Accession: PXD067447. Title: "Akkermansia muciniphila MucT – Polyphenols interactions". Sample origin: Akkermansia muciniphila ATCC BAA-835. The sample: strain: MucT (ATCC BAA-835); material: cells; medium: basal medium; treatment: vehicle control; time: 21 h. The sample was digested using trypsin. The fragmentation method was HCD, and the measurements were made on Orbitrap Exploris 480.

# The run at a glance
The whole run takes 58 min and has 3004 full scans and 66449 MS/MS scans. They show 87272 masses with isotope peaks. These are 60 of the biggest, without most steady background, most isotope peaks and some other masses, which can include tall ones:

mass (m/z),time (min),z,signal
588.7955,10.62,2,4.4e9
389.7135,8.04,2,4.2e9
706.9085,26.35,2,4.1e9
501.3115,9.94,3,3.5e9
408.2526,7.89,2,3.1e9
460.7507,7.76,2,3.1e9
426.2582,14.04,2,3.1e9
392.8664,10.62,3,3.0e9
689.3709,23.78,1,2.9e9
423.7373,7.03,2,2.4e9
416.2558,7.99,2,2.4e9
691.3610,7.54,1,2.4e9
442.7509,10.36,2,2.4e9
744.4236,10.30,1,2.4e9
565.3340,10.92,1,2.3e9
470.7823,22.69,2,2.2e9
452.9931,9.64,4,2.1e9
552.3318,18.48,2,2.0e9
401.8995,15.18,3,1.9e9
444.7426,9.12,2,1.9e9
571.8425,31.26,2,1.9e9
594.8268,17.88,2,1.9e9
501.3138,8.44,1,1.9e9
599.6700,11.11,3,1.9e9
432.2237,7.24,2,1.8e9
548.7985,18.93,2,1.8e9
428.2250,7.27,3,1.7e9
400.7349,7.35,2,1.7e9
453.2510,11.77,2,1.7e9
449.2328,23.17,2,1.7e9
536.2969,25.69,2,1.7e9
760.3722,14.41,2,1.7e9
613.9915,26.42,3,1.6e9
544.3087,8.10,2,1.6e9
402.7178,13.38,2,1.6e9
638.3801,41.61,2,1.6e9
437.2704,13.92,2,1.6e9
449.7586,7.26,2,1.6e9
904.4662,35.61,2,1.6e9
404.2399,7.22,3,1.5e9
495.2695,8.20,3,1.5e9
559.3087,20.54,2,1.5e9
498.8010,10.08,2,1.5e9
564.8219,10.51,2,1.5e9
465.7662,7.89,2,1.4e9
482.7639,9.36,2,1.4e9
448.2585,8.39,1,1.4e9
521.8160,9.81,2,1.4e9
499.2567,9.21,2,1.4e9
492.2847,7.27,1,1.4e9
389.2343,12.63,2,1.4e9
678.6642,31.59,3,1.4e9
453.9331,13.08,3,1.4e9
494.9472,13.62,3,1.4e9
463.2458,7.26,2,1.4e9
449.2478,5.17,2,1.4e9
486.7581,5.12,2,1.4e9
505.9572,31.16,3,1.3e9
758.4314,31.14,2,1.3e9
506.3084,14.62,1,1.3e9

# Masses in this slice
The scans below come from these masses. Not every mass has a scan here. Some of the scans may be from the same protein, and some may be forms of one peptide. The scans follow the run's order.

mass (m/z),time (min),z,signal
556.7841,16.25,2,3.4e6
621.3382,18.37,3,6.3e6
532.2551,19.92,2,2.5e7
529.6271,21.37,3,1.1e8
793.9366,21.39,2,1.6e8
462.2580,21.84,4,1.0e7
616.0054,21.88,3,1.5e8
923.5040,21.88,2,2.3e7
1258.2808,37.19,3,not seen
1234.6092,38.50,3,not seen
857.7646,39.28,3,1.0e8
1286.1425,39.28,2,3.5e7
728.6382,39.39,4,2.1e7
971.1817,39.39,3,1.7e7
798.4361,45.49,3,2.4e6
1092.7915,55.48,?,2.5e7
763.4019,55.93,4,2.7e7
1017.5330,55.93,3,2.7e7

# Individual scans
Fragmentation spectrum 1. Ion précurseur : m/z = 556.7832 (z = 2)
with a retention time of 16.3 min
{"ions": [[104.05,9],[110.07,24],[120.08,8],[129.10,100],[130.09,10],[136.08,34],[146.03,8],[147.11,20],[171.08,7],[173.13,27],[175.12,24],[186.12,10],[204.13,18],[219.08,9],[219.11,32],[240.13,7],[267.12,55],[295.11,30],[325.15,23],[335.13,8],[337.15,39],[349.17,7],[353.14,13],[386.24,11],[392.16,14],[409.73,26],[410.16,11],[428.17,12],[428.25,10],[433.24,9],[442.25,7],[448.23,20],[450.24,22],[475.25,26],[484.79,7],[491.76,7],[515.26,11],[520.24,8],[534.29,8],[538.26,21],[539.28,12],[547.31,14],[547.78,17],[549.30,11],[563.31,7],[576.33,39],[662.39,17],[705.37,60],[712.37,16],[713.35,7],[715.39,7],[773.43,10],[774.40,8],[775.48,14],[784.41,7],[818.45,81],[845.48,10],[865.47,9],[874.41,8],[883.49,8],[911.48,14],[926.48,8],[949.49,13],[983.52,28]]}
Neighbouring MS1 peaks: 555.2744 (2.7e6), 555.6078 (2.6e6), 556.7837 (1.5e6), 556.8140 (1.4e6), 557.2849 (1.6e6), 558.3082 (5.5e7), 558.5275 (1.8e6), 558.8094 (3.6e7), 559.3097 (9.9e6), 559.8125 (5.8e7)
Leading candidate: YMLEKVC(+71.04)R
Match confidence: 90%
Fragment assignments:
818.45  y6
705.37  y5
267.12  a2
576.33  y4
136.08  Imm-Y
295.11  b2
475.25  y7++
409.73  y6++
175.12  y1
448.23  y3
547.78  precursor-H2O++
949.49  y7
104.05  Imm-M
349.17  y2

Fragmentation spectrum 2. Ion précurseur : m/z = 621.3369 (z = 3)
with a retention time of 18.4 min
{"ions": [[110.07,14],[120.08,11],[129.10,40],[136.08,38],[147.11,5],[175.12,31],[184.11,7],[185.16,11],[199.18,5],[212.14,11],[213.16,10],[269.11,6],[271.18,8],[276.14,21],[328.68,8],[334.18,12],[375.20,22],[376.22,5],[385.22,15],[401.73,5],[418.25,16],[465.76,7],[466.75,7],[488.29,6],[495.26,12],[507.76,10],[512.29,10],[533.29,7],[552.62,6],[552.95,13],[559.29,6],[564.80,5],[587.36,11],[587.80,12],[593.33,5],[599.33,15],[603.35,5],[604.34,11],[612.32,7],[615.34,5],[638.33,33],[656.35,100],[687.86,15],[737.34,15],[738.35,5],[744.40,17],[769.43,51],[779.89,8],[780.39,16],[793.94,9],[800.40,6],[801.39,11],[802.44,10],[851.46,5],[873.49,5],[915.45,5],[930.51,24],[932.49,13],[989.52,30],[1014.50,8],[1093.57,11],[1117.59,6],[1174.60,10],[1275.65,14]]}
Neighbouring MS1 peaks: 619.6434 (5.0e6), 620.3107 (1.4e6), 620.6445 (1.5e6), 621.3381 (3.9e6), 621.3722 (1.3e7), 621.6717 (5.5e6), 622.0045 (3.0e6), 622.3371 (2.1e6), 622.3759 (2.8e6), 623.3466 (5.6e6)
Leading candidate: M(+15.99)KVLVTGGAGYIGSHTVR
Match confidence: 99%
Fragment assignments:
656.35  y6
769.43  y7
136.08  Imm-Y
638.33  y13++
175.12  y1
989.52  y9
930.51  b10
276.14  b2
744.40  y15++
385.22  y7++
687.86  y14++
599.33  y5
1275.65  y13
110.07  Imm-H
932.49  y8
334.18  GYI internal
495.26  y9++
587.80  y12++
1093.57  b11
212.14  b2-CH4SO
185.16  VL-CO internal
587.36  b5
1174.60  y12
213.16  VL internal
512.29  y4
793.94  y16++
328.68  y6++
465.76  b10++
466.75  y8++
488.29  b4
559.29  y11++
401.73  b8++
873.49  b9
376.22  y7-H2O++

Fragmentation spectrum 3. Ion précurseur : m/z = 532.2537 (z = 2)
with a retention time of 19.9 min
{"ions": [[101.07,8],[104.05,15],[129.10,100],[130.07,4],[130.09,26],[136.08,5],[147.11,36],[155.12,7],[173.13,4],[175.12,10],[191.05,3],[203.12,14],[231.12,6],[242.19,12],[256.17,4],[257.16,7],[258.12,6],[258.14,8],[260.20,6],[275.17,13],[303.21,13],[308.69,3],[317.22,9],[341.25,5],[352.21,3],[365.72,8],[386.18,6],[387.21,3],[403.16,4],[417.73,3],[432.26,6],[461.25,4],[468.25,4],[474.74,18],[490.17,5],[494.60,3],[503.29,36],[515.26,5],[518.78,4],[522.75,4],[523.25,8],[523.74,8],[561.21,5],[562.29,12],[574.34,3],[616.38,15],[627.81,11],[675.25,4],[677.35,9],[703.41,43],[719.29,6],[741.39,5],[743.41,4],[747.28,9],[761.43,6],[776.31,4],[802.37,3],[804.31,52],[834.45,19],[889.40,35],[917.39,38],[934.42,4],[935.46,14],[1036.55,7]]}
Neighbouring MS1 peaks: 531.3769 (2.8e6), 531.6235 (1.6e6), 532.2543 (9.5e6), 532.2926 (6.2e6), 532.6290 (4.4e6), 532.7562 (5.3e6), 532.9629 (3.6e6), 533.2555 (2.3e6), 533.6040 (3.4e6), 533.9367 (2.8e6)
Leading candidate: DCDRAWGLK
Match confidence: 99%
Fragment assignments:
129.10  y1-H2O
804.31  b7
917.39  b8
147.11  y1
503.29  y4
889.40  a8
130.09  y1-NH3
474.74  y8++
747.28  b6
317.22  y3
523.74  precursor-NH3++
523.25  precursor-H2O++
365.72  y6++
719.29  a6
260.20  y2
561.21  b5
490.17  b4
776.31  a7
191.05  a2
574.34  y5
Further peaks fit a co-eluting peptide: LKVMSTTMSIAEKR/3 at m/z 532.29, with y1 175.12, b2 242.19, y2 303.21, b3 341.25, y3 432.26, y5 616.38, y6 703.41, b7 761.43, y7 834.45, y9 1036.55

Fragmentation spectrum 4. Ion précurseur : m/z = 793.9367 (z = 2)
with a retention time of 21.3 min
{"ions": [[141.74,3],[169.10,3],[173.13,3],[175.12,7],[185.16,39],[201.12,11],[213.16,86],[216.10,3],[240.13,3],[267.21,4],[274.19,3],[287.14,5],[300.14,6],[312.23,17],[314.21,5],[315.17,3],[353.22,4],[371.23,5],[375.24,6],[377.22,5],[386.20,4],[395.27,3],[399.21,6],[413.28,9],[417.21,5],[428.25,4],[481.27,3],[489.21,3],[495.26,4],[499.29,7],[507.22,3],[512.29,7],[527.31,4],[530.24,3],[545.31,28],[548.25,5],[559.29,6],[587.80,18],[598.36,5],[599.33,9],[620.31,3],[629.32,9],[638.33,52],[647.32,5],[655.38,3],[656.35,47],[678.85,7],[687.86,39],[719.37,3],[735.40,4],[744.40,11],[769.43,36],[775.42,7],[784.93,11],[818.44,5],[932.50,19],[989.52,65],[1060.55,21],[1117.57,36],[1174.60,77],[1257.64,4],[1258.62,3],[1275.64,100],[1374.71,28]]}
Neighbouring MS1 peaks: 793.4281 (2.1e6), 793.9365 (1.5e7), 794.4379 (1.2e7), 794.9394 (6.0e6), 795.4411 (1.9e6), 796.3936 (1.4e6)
Against scan 2, the neutral mass is about 275.13 Da lighter. Shared peaks include scan 2's y9++, y11++, y12, y12++, y13, y13++, y14++ and y15++. Shifted by that mass: that scan's b4 to 213.16 (b2 here), b5 to 312.23 (b3 here), b9 to 598.36 (b7 here), b10 to 655.38 (b8 here), b11 to 818.44 (b9 here).
Leading candidate: VLVTGGAGYIGSHTVR
Match confidence: 99%
Fragment assignments:
1275.64  y13
213.16  b2
1174.60  y12
989.52  y9
638.33  y13++
656.35  y6
687.86  y14++
185.16  a2
769.43  y7
1117.57  y11
1374.71  y14
1060.55  y10
932.50  y8
587.80  y12++
312.23  b3
201.12  VT internal
784.93  precursor-H2O++
744.40  y15++
629.32  y13-H2O++
413.28  b4
599.33  y5
512.29  y4
678.85  y14-H2O++
175.12  y1
375.24  y3
559.29  y11++
314.21  LVT internal
818.44  b9
371.23  LVTG internal
287.14  TGGA internal
598.36  b7
495.26  y9++
527.31  b6
1257.64  y13-H2O
735.40  y15-H2O++
173.13  VT-CO internal
1258.62  y13-NH3
216.10  TGG internal
395.27  b4-H2O
274.19  y2
655.38  b8
315.17  VTGG internal

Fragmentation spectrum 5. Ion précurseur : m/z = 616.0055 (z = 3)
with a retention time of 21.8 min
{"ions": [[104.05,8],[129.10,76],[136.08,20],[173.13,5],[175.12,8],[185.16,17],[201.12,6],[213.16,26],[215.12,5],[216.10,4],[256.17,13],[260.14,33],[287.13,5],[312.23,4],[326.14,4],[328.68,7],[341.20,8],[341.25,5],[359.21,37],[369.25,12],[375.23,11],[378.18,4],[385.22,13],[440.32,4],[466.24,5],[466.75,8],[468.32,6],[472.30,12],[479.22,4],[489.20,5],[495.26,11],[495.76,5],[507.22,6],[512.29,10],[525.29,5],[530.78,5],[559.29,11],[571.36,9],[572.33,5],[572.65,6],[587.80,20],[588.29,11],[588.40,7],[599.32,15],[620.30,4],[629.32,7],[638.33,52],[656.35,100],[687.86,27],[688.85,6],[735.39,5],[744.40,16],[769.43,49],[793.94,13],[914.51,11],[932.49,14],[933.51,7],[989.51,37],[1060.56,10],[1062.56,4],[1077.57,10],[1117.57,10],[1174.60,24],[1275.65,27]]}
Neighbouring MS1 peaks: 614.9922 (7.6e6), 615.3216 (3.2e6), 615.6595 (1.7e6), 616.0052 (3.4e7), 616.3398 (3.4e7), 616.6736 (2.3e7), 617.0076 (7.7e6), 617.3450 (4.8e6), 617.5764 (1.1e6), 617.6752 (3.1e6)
Relative to scan 2, this peptide measures about 15.99 Da lighter. The peaks in common include scan 2's y11++, y12, y12++, y13, y13++, y14++, y15++ and y16++. Moved by the same mass: scan 2's b2 to 260.14, b4 to 472.30, b5 to 571.36, b10 to 914.51, b11 to 1077.57.
Leading candidate: MKVLVTGGAGYIGSHTVR
Match confidence: 99%
Fragment assignments:
656.35  y6
638.33  y13++
769.43  y7
989.51  y9
359.21  b3
260.14  b2
1275.65  y13
687.86  y14++
213.16  VL internal
1174.60  y12
587.80  y12++
136.08  Imm-Y
185.16  VL-CO internal
744.40  y15++
599.32  y5
932.49  y8
385.22  y7++
793.94  y16++
472.30  b4
559.29  y11++
914.51  b10
375.23  y3
495.26  y9++
1060.56  y10
1117.57  y11
1077.57  b11
512.29  y4
571.36  b5
466.75  y8++
341.20  b3-H2O
175.12  y1
104.05  Imm-M
328.68  y6++
629.32  y13-H2O++
201.12  VT internal
530.78  y10++
572.33  y17+++
735.39  y15-H2O++
341.25  KVL internal
173.13  VT-CO internal
287.13  TGGA internal
312.23  VLV internal
216.10  TGG internal
440.32  KVLV internal
326.14  SHT internal

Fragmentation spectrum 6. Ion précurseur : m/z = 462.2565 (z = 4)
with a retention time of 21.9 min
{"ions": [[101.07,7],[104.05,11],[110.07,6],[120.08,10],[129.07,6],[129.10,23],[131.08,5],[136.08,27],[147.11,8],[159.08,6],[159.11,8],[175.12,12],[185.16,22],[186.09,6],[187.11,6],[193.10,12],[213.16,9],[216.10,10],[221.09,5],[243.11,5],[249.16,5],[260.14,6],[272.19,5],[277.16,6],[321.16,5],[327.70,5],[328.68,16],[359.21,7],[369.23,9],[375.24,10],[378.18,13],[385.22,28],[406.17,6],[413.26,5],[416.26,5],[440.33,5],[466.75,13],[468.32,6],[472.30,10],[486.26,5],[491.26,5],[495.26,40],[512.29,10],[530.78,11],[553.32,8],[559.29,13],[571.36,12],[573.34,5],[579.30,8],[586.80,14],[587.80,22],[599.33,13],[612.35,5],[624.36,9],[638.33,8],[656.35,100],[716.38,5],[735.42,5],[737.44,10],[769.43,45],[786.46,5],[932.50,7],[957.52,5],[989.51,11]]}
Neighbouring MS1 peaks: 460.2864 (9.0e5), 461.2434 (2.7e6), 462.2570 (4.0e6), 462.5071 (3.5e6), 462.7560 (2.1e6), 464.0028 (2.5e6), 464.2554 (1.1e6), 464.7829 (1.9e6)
The same neutral mass as scan 5, at another charge and at about the same time. The peaks in common include scan 5's y8, y8++, y9, y9++, y10++, y11++, y12++ and y13++.
Leading candidate: MKVLVTGGAGYIGSHTVR
Match confidence: 99%
Fragment assignments:
656.35  y6
769.43  y7
495.26  y9++
385.22  y7++
136.08  Imm-Y
587.80  y12++
185.16  VL-CO internal
328.68  y6++
599.33  y5
466.75  y8++
559.29  y11++
571.36  b5
193.10  GY-CO internal
175.12  y1
989.51  y9
104.05  Imm-M
530.78  y10++
375.24  y3
216.10  TGG internal
472.30  b4
512.29  y4
213.16  VL internal
638.33  y13++
101.07  GA-CO internal
359.21  b3
932.50  y8
260.14  b2
159.08  TG internal
110.07  Imm-H
129.07  GA internal
186.09  GGA internal
221.09  GY internal
243.11  GGAG internal
327.70  b6-H2O++
131.08  TG-CO internal
786.46  b8
486.26  y9-H2O++
491.26  b15+++

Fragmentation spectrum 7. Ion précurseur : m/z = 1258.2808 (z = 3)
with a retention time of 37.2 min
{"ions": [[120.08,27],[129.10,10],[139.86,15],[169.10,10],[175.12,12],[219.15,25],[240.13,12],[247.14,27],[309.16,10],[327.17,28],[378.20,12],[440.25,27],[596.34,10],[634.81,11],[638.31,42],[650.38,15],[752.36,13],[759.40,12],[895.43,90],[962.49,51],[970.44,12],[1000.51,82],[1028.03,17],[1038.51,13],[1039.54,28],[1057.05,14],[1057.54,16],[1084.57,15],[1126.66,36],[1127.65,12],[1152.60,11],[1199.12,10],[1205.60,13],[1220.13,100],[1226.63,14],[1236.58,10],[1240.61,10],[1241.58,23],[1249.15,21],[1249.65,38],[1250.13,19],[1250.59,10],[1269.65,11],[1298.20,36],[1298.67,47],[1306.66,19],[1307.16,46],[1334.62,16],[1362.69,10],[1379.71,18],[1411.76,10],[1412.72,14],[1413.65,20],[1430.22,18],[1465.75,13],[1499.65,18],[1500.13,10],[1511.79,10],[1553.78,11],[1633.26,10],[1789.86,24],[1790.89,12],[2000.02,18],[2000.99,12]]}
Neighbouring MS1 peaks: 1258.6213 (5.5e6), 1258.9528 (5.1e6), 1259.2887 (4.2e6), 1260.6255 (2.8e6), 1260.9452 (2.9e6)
Leading candidate: FVFSSTC(+71.04)ATYGVPTQIPIPETEKQDPINPYGSSK
Match confidence: 35%
Fragment assignments:
1220.13  y22++
895.43  y16++
1000.51  y18++
962.49  y9
638.31  y6
327.17  PTQ internal
120.08  Imm-F
440.25  PTQI internal
247.14  b2
219.15  a2
1789.86  y16
1413.65  b13-H2O
1379.71  y25++
1430.22  y26++
2000.02  y18
1334.62  b12
1057.05  y19++
752.36  y7
1205.60  y11
1465.75  y27++
378.20  y4
1269.65  y23++
129.10  y1-H2O
309.16  PTQ-H2O internal

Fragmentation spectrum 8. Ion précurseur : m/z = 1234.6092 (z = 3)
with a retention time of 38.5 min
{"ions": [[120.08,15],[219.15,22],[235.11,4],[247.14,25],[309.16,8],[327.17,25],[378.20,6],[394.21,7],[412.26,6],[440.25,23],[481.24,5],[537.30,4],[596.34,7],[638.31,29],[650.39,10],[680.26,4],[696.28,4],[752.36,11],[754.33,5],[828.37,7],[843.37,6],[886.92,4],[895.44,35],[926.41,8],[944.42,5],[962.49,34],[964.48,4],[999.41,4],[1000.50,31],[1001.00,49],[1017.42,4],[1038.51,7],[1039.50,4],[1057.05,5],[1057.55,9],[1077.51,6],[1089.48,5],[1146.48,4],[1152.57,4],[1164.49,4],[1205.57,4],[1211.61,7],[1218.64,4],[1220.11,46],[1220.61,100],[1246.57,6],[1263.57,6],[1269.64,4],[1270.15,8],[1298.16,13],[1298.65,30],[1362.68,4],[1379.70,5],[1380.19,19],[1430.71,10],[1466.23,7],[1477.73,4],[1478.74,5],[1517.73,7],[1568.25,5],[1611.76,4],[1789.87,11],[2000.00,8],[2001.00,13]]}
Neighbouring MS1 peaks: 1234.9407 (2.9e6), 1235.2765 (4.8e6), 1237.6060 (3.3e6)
Leading candidate: FVFSSTCATYGVPTQIPIPETEKQDPINPYGSSK
Match confidence: 99%
Fragment assignments:
1220.61  y22++ isotope
1001.00  y18++ isotope
1220.11  y22++
895.44  y16++
962.49  y9
1000.50  y18++
1298.65  y24++ isotope
638.31  y6
327.17  PTQ internal
247.14  b2
440.25  PTQI internal
219.15  a2
120.08  Imm-F
2001.00  y18 isotope
1298.16  y24++
752.36  y7
1789.87  y16
650.39  PTQIPI internal
1057.55  y19++ isotope
1270.15  y23++ isotope
2000.00  y18
926.41  b9-H2O
309.16  PTQ-H2O internal
1211.61  y22-NH3++
394.21  b3
378.20  y4
1263.57  b12
1077.51  y10
843.37  b8
1379.70  y25++
944.42  b9
1057.05  y19++
481.24  b4
1089.48  b10-H2O
754.33  b7-H2O
886.92  y16-NH3++
1164.49  b11
1269.64  y23++
1205.57  y11
235.11  FS internal
1146.48  b11-H2O

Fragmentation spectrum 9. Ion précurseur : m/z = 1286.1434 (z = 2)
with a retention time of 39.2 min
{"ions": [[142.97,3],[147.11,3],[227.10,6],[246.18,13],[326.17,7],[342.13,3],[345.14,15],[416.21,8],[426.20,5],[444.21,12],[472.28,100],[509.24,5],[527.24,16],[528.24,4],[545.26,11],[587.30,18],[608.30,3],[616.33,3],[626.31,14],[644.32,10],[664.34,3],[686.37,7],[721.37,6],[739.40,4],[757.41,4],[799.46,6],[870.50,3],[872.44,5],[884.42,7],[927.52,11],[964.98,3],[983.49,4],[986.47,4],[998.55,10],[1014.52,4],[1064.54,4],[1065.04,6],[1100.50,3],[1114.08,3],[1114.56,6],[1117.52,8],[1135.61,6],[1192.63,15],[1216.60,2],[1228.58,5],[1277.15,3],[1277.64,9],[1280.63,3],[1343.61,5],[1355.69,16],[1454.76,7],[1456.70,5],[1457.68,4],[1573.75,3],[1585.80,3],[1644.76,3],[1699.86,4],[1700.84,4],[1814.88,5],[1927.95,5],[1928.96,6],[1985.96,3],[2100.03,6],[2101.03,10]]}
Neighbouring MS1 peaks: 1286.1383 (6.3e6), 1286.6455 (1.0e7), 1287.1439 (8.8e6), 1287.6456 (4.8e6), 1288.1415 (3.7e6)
Leading candidate: TGADVTVLDNMVYGHAGALVDPEVK
Match confidence: 99%
Fragment assignments:
472.28  y4
587.30  y5
527.24  b6-H2O
1355.69  y13
1192.63  y12
345.14  b4
626.31  b7-H2O
246.18  y2
444.21  b5
545.26  b6
927.52  y9
998.55  y10
644.32  b7
1277.64  precursor-NH3++
1117.52  b11
416.21  a5
1454.76  y14
326.17  PEV internal
686.37  y6
1135.61  y11
799.46  y7
1065.04  y20++ isotope
1928.96  y18 isotope
227.10  PE internal
872.44  b9
1814.88  y17
1927.95  y18
426.20  b5-H2O
757.41  b8
739.40  b8-H2O
1699.86  y16
1064.54  y20++
986.47  b10
1277.15  precursor-H2O++
870.50  y8
616.33  a7
1585.80  y15
342.13  DPE internal
147.11  y1
1644.76  b16
1100.50  b11-NH3
1114.08  y21++
1216.60  b12

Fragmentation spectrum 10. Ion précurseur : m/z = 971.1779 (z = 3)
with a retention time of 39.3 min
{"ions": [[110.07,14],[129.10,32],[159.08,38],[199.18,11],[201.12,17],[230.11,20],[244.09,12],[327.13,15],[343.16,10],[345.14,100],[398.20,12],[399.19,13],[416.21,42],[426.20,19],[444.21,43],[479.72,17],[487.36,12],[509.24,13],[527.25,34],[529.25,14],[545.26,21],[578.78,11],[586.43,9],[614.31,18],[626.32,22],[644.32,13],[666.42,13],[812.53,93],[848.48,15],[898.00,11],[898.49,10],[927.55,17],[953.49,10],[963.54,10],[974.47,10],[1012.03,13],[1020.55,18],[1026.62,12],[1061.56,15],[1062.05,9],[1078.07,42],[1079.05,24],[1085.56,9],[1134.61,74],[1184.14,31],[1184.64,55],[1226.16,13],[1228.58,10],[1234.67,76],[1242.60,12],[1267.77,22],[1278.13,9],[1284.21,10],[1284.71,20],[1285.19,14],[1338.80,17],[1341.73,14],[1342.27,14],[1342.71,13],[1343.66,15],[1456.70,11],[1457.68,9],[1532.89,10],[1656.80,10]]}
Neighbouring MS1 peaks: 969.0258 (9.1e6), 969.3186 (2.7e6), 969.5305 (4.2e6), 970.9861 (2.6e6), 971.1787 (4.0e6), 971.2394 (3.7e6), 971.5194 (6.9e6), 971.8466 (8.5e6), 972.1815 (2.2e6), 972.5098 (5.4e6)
Relative to scan 9, the neutral mass is about 340.24 Da heavier. Shared peaks include that scan's b4, b5, b6 and b7. Shifted by that mass: that scan's y1 to 487.36 (y4 here), y2 to 586.43 (y5 here), y4 to 812.53 (y7 here), y5 to 927.55 (y8 here), y6 to 1026.62 (y9 here).
Leading candidate: TGADVTVLDNMVYGHAGALVDPEVKLVK
Match confidence: 99%
Fragment assignments:
345.14  b4
812.53  y7
1234.67  y23++
1134.61  y21++
1184.64  y22++ isotope
444.21  b5
1078.07  y20++
416.21  a5
159.08  b2
527.25  b6-H2O
129.10  y1-H2O
1184.14  y22++
1267.77  y12
626.32  b7-H2O
545.26  b6
1284.71  y24++ isotope
230.11  b3
426.20  b5-H2O
1020.55  y19++
1338.80  y13
201.12  VT internal
927.55  y8
327.13  b4-H2O
848.48  y16++
1341.73  y25++
110.07  Imm-H
666.42  PEVKLV internal
1012.03  y19-NH3++
644.32  b7
1226.16  y23-NH3++
487.36  y4
1026.62  y9
244.09  GAD internal
898.00  y17++
1284.21  y24++
343.16  LDN internal
963.54  y18++
1532.89  y15
586.43  y5

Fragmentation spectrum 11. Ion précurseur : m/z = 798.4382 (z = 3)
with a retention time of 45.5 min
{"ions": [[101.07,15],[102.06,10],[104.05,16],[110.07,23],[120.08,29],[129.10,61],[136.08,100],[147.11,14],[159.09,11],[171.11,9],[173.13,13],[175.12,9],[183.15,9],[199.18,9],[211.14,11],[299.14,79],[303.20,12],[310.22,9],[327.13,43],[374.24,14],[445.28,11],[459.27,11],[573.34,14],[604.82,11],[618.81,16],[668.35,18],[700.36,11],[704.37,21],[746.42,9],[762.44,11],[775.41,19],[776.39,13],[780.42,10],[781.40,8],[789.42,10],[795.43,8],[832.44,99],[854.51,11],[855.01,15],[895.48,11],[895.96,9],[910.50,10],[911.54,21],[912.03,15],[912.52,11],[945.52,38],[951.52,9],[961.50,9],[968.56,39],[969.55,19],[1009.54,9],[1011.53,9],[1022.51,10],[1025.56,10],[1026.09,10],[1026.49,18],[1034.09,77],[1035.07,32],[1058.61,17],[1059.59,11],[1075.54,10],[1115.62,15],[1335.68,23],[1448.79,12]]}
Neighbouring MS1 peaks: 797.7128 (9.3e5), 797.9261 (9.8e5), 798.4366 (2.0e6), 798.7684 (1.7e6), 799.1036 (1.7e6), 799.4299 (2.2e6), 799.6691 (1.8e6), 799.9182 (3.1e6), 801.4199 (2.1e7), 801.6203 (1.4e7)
Leading candidate: YYMNNIARPLVLLGAMQAAGVK
Match confidence: 90%
Fragment assignments:
136.08  Imm-Y
832.44  y9
299.14  a2
1034.09  y20++
129.10  y1-H2O
327.13  b2
968.56  y19++
945.52  y10
1335.68  b11
704.37  y7
911.54  y18++
775.41  y8
668.35  b11++
1026.49  b8
1058.61  y11
618.81  b10++
104.05  Imm-M
101.07  Imm-Q
855.01  y17++ isotope
1115.62  y21++
374.24  y4
573.34  y6
147.11  y1
303.20  y3
1448.79  b12
854.51  y17++
211.14  PL internal
445.28  y5
1025.56  y20-NH3++
171.11  LG internal
310.22  PLV internal
183.15  PL-CO internal

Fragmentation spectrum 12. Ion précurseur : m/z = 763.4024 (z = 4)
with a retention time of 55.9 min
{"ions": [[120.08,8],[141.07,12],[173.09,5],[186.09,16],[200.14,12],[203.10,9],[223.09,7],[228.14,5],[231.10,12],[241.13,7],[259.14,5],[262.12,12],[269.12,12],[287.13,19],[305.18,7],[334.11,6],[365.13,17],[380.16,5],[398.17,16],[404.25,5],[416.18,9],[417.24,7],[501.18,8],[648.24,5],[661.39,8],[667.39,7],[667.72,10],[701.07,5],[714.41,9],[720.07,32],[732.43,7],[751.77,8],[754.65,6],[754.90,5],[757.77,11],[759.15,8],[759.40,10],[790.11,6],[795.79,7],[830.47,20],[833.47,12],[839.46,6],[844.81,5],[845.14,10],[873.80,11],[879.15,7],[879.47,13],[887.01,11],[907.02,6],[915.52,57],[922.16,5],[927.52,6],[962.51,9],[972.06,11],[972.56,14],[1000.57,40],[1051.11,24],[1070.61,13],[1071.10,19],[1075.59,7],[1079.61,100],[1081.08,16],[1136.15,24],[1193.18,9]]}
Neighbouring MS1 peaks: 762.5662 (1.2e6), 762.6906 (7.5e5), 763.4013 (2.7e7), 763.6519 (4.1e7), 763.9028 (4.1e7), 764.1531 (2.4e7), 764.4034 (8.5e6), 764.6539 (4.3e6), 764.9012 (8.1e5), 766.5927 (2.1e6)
Leading candidate: GGATECFNLGTGLGLSVREILETAEKVTGK
Match confidence: 99%
Fragment assignments:
1079.61  y21++
915.52  y17++
1000.57  y19++
720.07  y21+++
1136.15  y22++
1051.11  y20++
830.47  y15++
287.13  b4
1071.10  y21-NH3++
365.13  CFN internal
398.17  b5-H2O
186.09  b3
972.56  y18++ isotope
1070.61  y21-H2O++
269.12  b4-H2O
231.10  TE internal
262.12  FN internal
200.14  NL-CO internal
833.47  y8
887.01  y16++
972.06  y18++
757.77  y22+++
759.40  precursor-NH3++++ isotope
845.14  y24+++ isotope
667.72  y19+++ isotope
962.51  y9
203.10  TE-CO internal
416.18  b5
1193.18  y23++
661.39  y6
759.15  precursor-NH3++++
120.08  Imm-F
501.18  b6-H2O
1075.59  y10
732.43  y7
417.24  y8++
305.18  y3
879.15  y25+++
795.79  y23+++
667.39  y19+++
334.11  TEC internal
907.02  y17-NH3++
173.09  AT internal
648.24  b7-H2O
404.25  y4
701.07  y20+++
228.14  NL internal
844.81  y24+++
922.16  y26+++
259.14  a4

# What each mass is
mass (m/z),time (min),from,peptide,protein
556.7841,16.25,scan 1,YMLEKVC(+71.04)R,UDP-glucose 4-epimerase (B2UR66)
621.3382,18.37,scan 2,M(+15.99)KVLVTGGAGYIGSHTVR,UDP-glucose 4-epimerase (B2UR66)
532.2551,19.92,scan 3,DCDRAWGLK,UDP-glucose 4-epimerase (B2UR66)
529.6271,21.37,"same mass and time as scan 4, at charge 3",VLVTGGAGYIGSHTVR,UDP-glucose 4-epimerase (B2UR66)
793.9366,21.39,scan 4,VLVTGGAGYIGSHTVR,UDP-glucose 4-epimerase (B2UR66)
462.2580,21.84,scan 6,MKVLVTGGAGYIGSHTVR,UDP-glucose 4-epimerase (B2UR66)
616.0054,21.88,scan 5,MKVLVTGGAGYIGSHTVR,UDP-glucose 4-epimerase (B2UR66)
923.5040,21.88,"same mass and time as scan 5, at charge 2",MKVLVTGGAGYIGSHTVR,UDP-glucose 4-epimerase (B2UR66)
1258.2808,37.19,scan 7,FVFSSTC(+71.04)ATYGVPTQIPIPETEKQDPINPYGSSK (only a guess),"UDP-glucose 4-epimerase (B2UR66), if the peptide is right"
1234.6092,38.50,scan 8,FVFSSTCATYGVPTQIPIPETEKQDPINPYGSSK,UDP-glucose 4-epimerase (B2UR66)
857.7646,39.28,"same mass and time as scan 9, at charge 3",TGADVTVLDNMVYGHAGALVDPEVK,UDP-glucose 4-epimerase (B2UR66)
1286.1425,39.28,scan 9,TGADVTVLDNMVYGHAGALVDPEVK,UDP-glucose 4-epimerase (B2UR66)
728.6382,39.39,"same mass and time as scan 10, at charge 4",TGADVTVLDNMVYGHAGALVDPEVKLVK,UDP-glucose 4-epimerase (B2UR66)
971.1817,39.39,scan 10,TGADVTVLDNMVYGHAGALVDPEVKLVK,UDP-glucose 4-epimerase (B2UR66)
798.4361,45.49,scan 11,YYMNNIARPLVLLGAMQAAGVK,UDP-glucose 4-epimerase (B2UR66)
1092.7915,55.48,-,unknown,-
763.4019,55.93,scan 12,GGATECFNLGTGLGLSVREILETAEKVTGK,UDP-glucose 4-epimerase (B2UR66)
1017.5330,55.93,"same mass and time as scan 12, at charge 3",GGATECFNLGTGLGLSVREILETAEKVTGK,UDP-glucose 4-epimerase (B2UR66)

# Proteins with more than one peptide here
- Scans 1, 2, 3, 4, 5, 6, 8, 9, 10, 11 and 12: 9 peptides of UDP-glucose 4-epimerase (Amuc_1125, B2UR66). These scans cover residues 1-18, 23-50, 90-111, 113-163 and 244-273 of its 329 residues. Scan 7 may belong here too.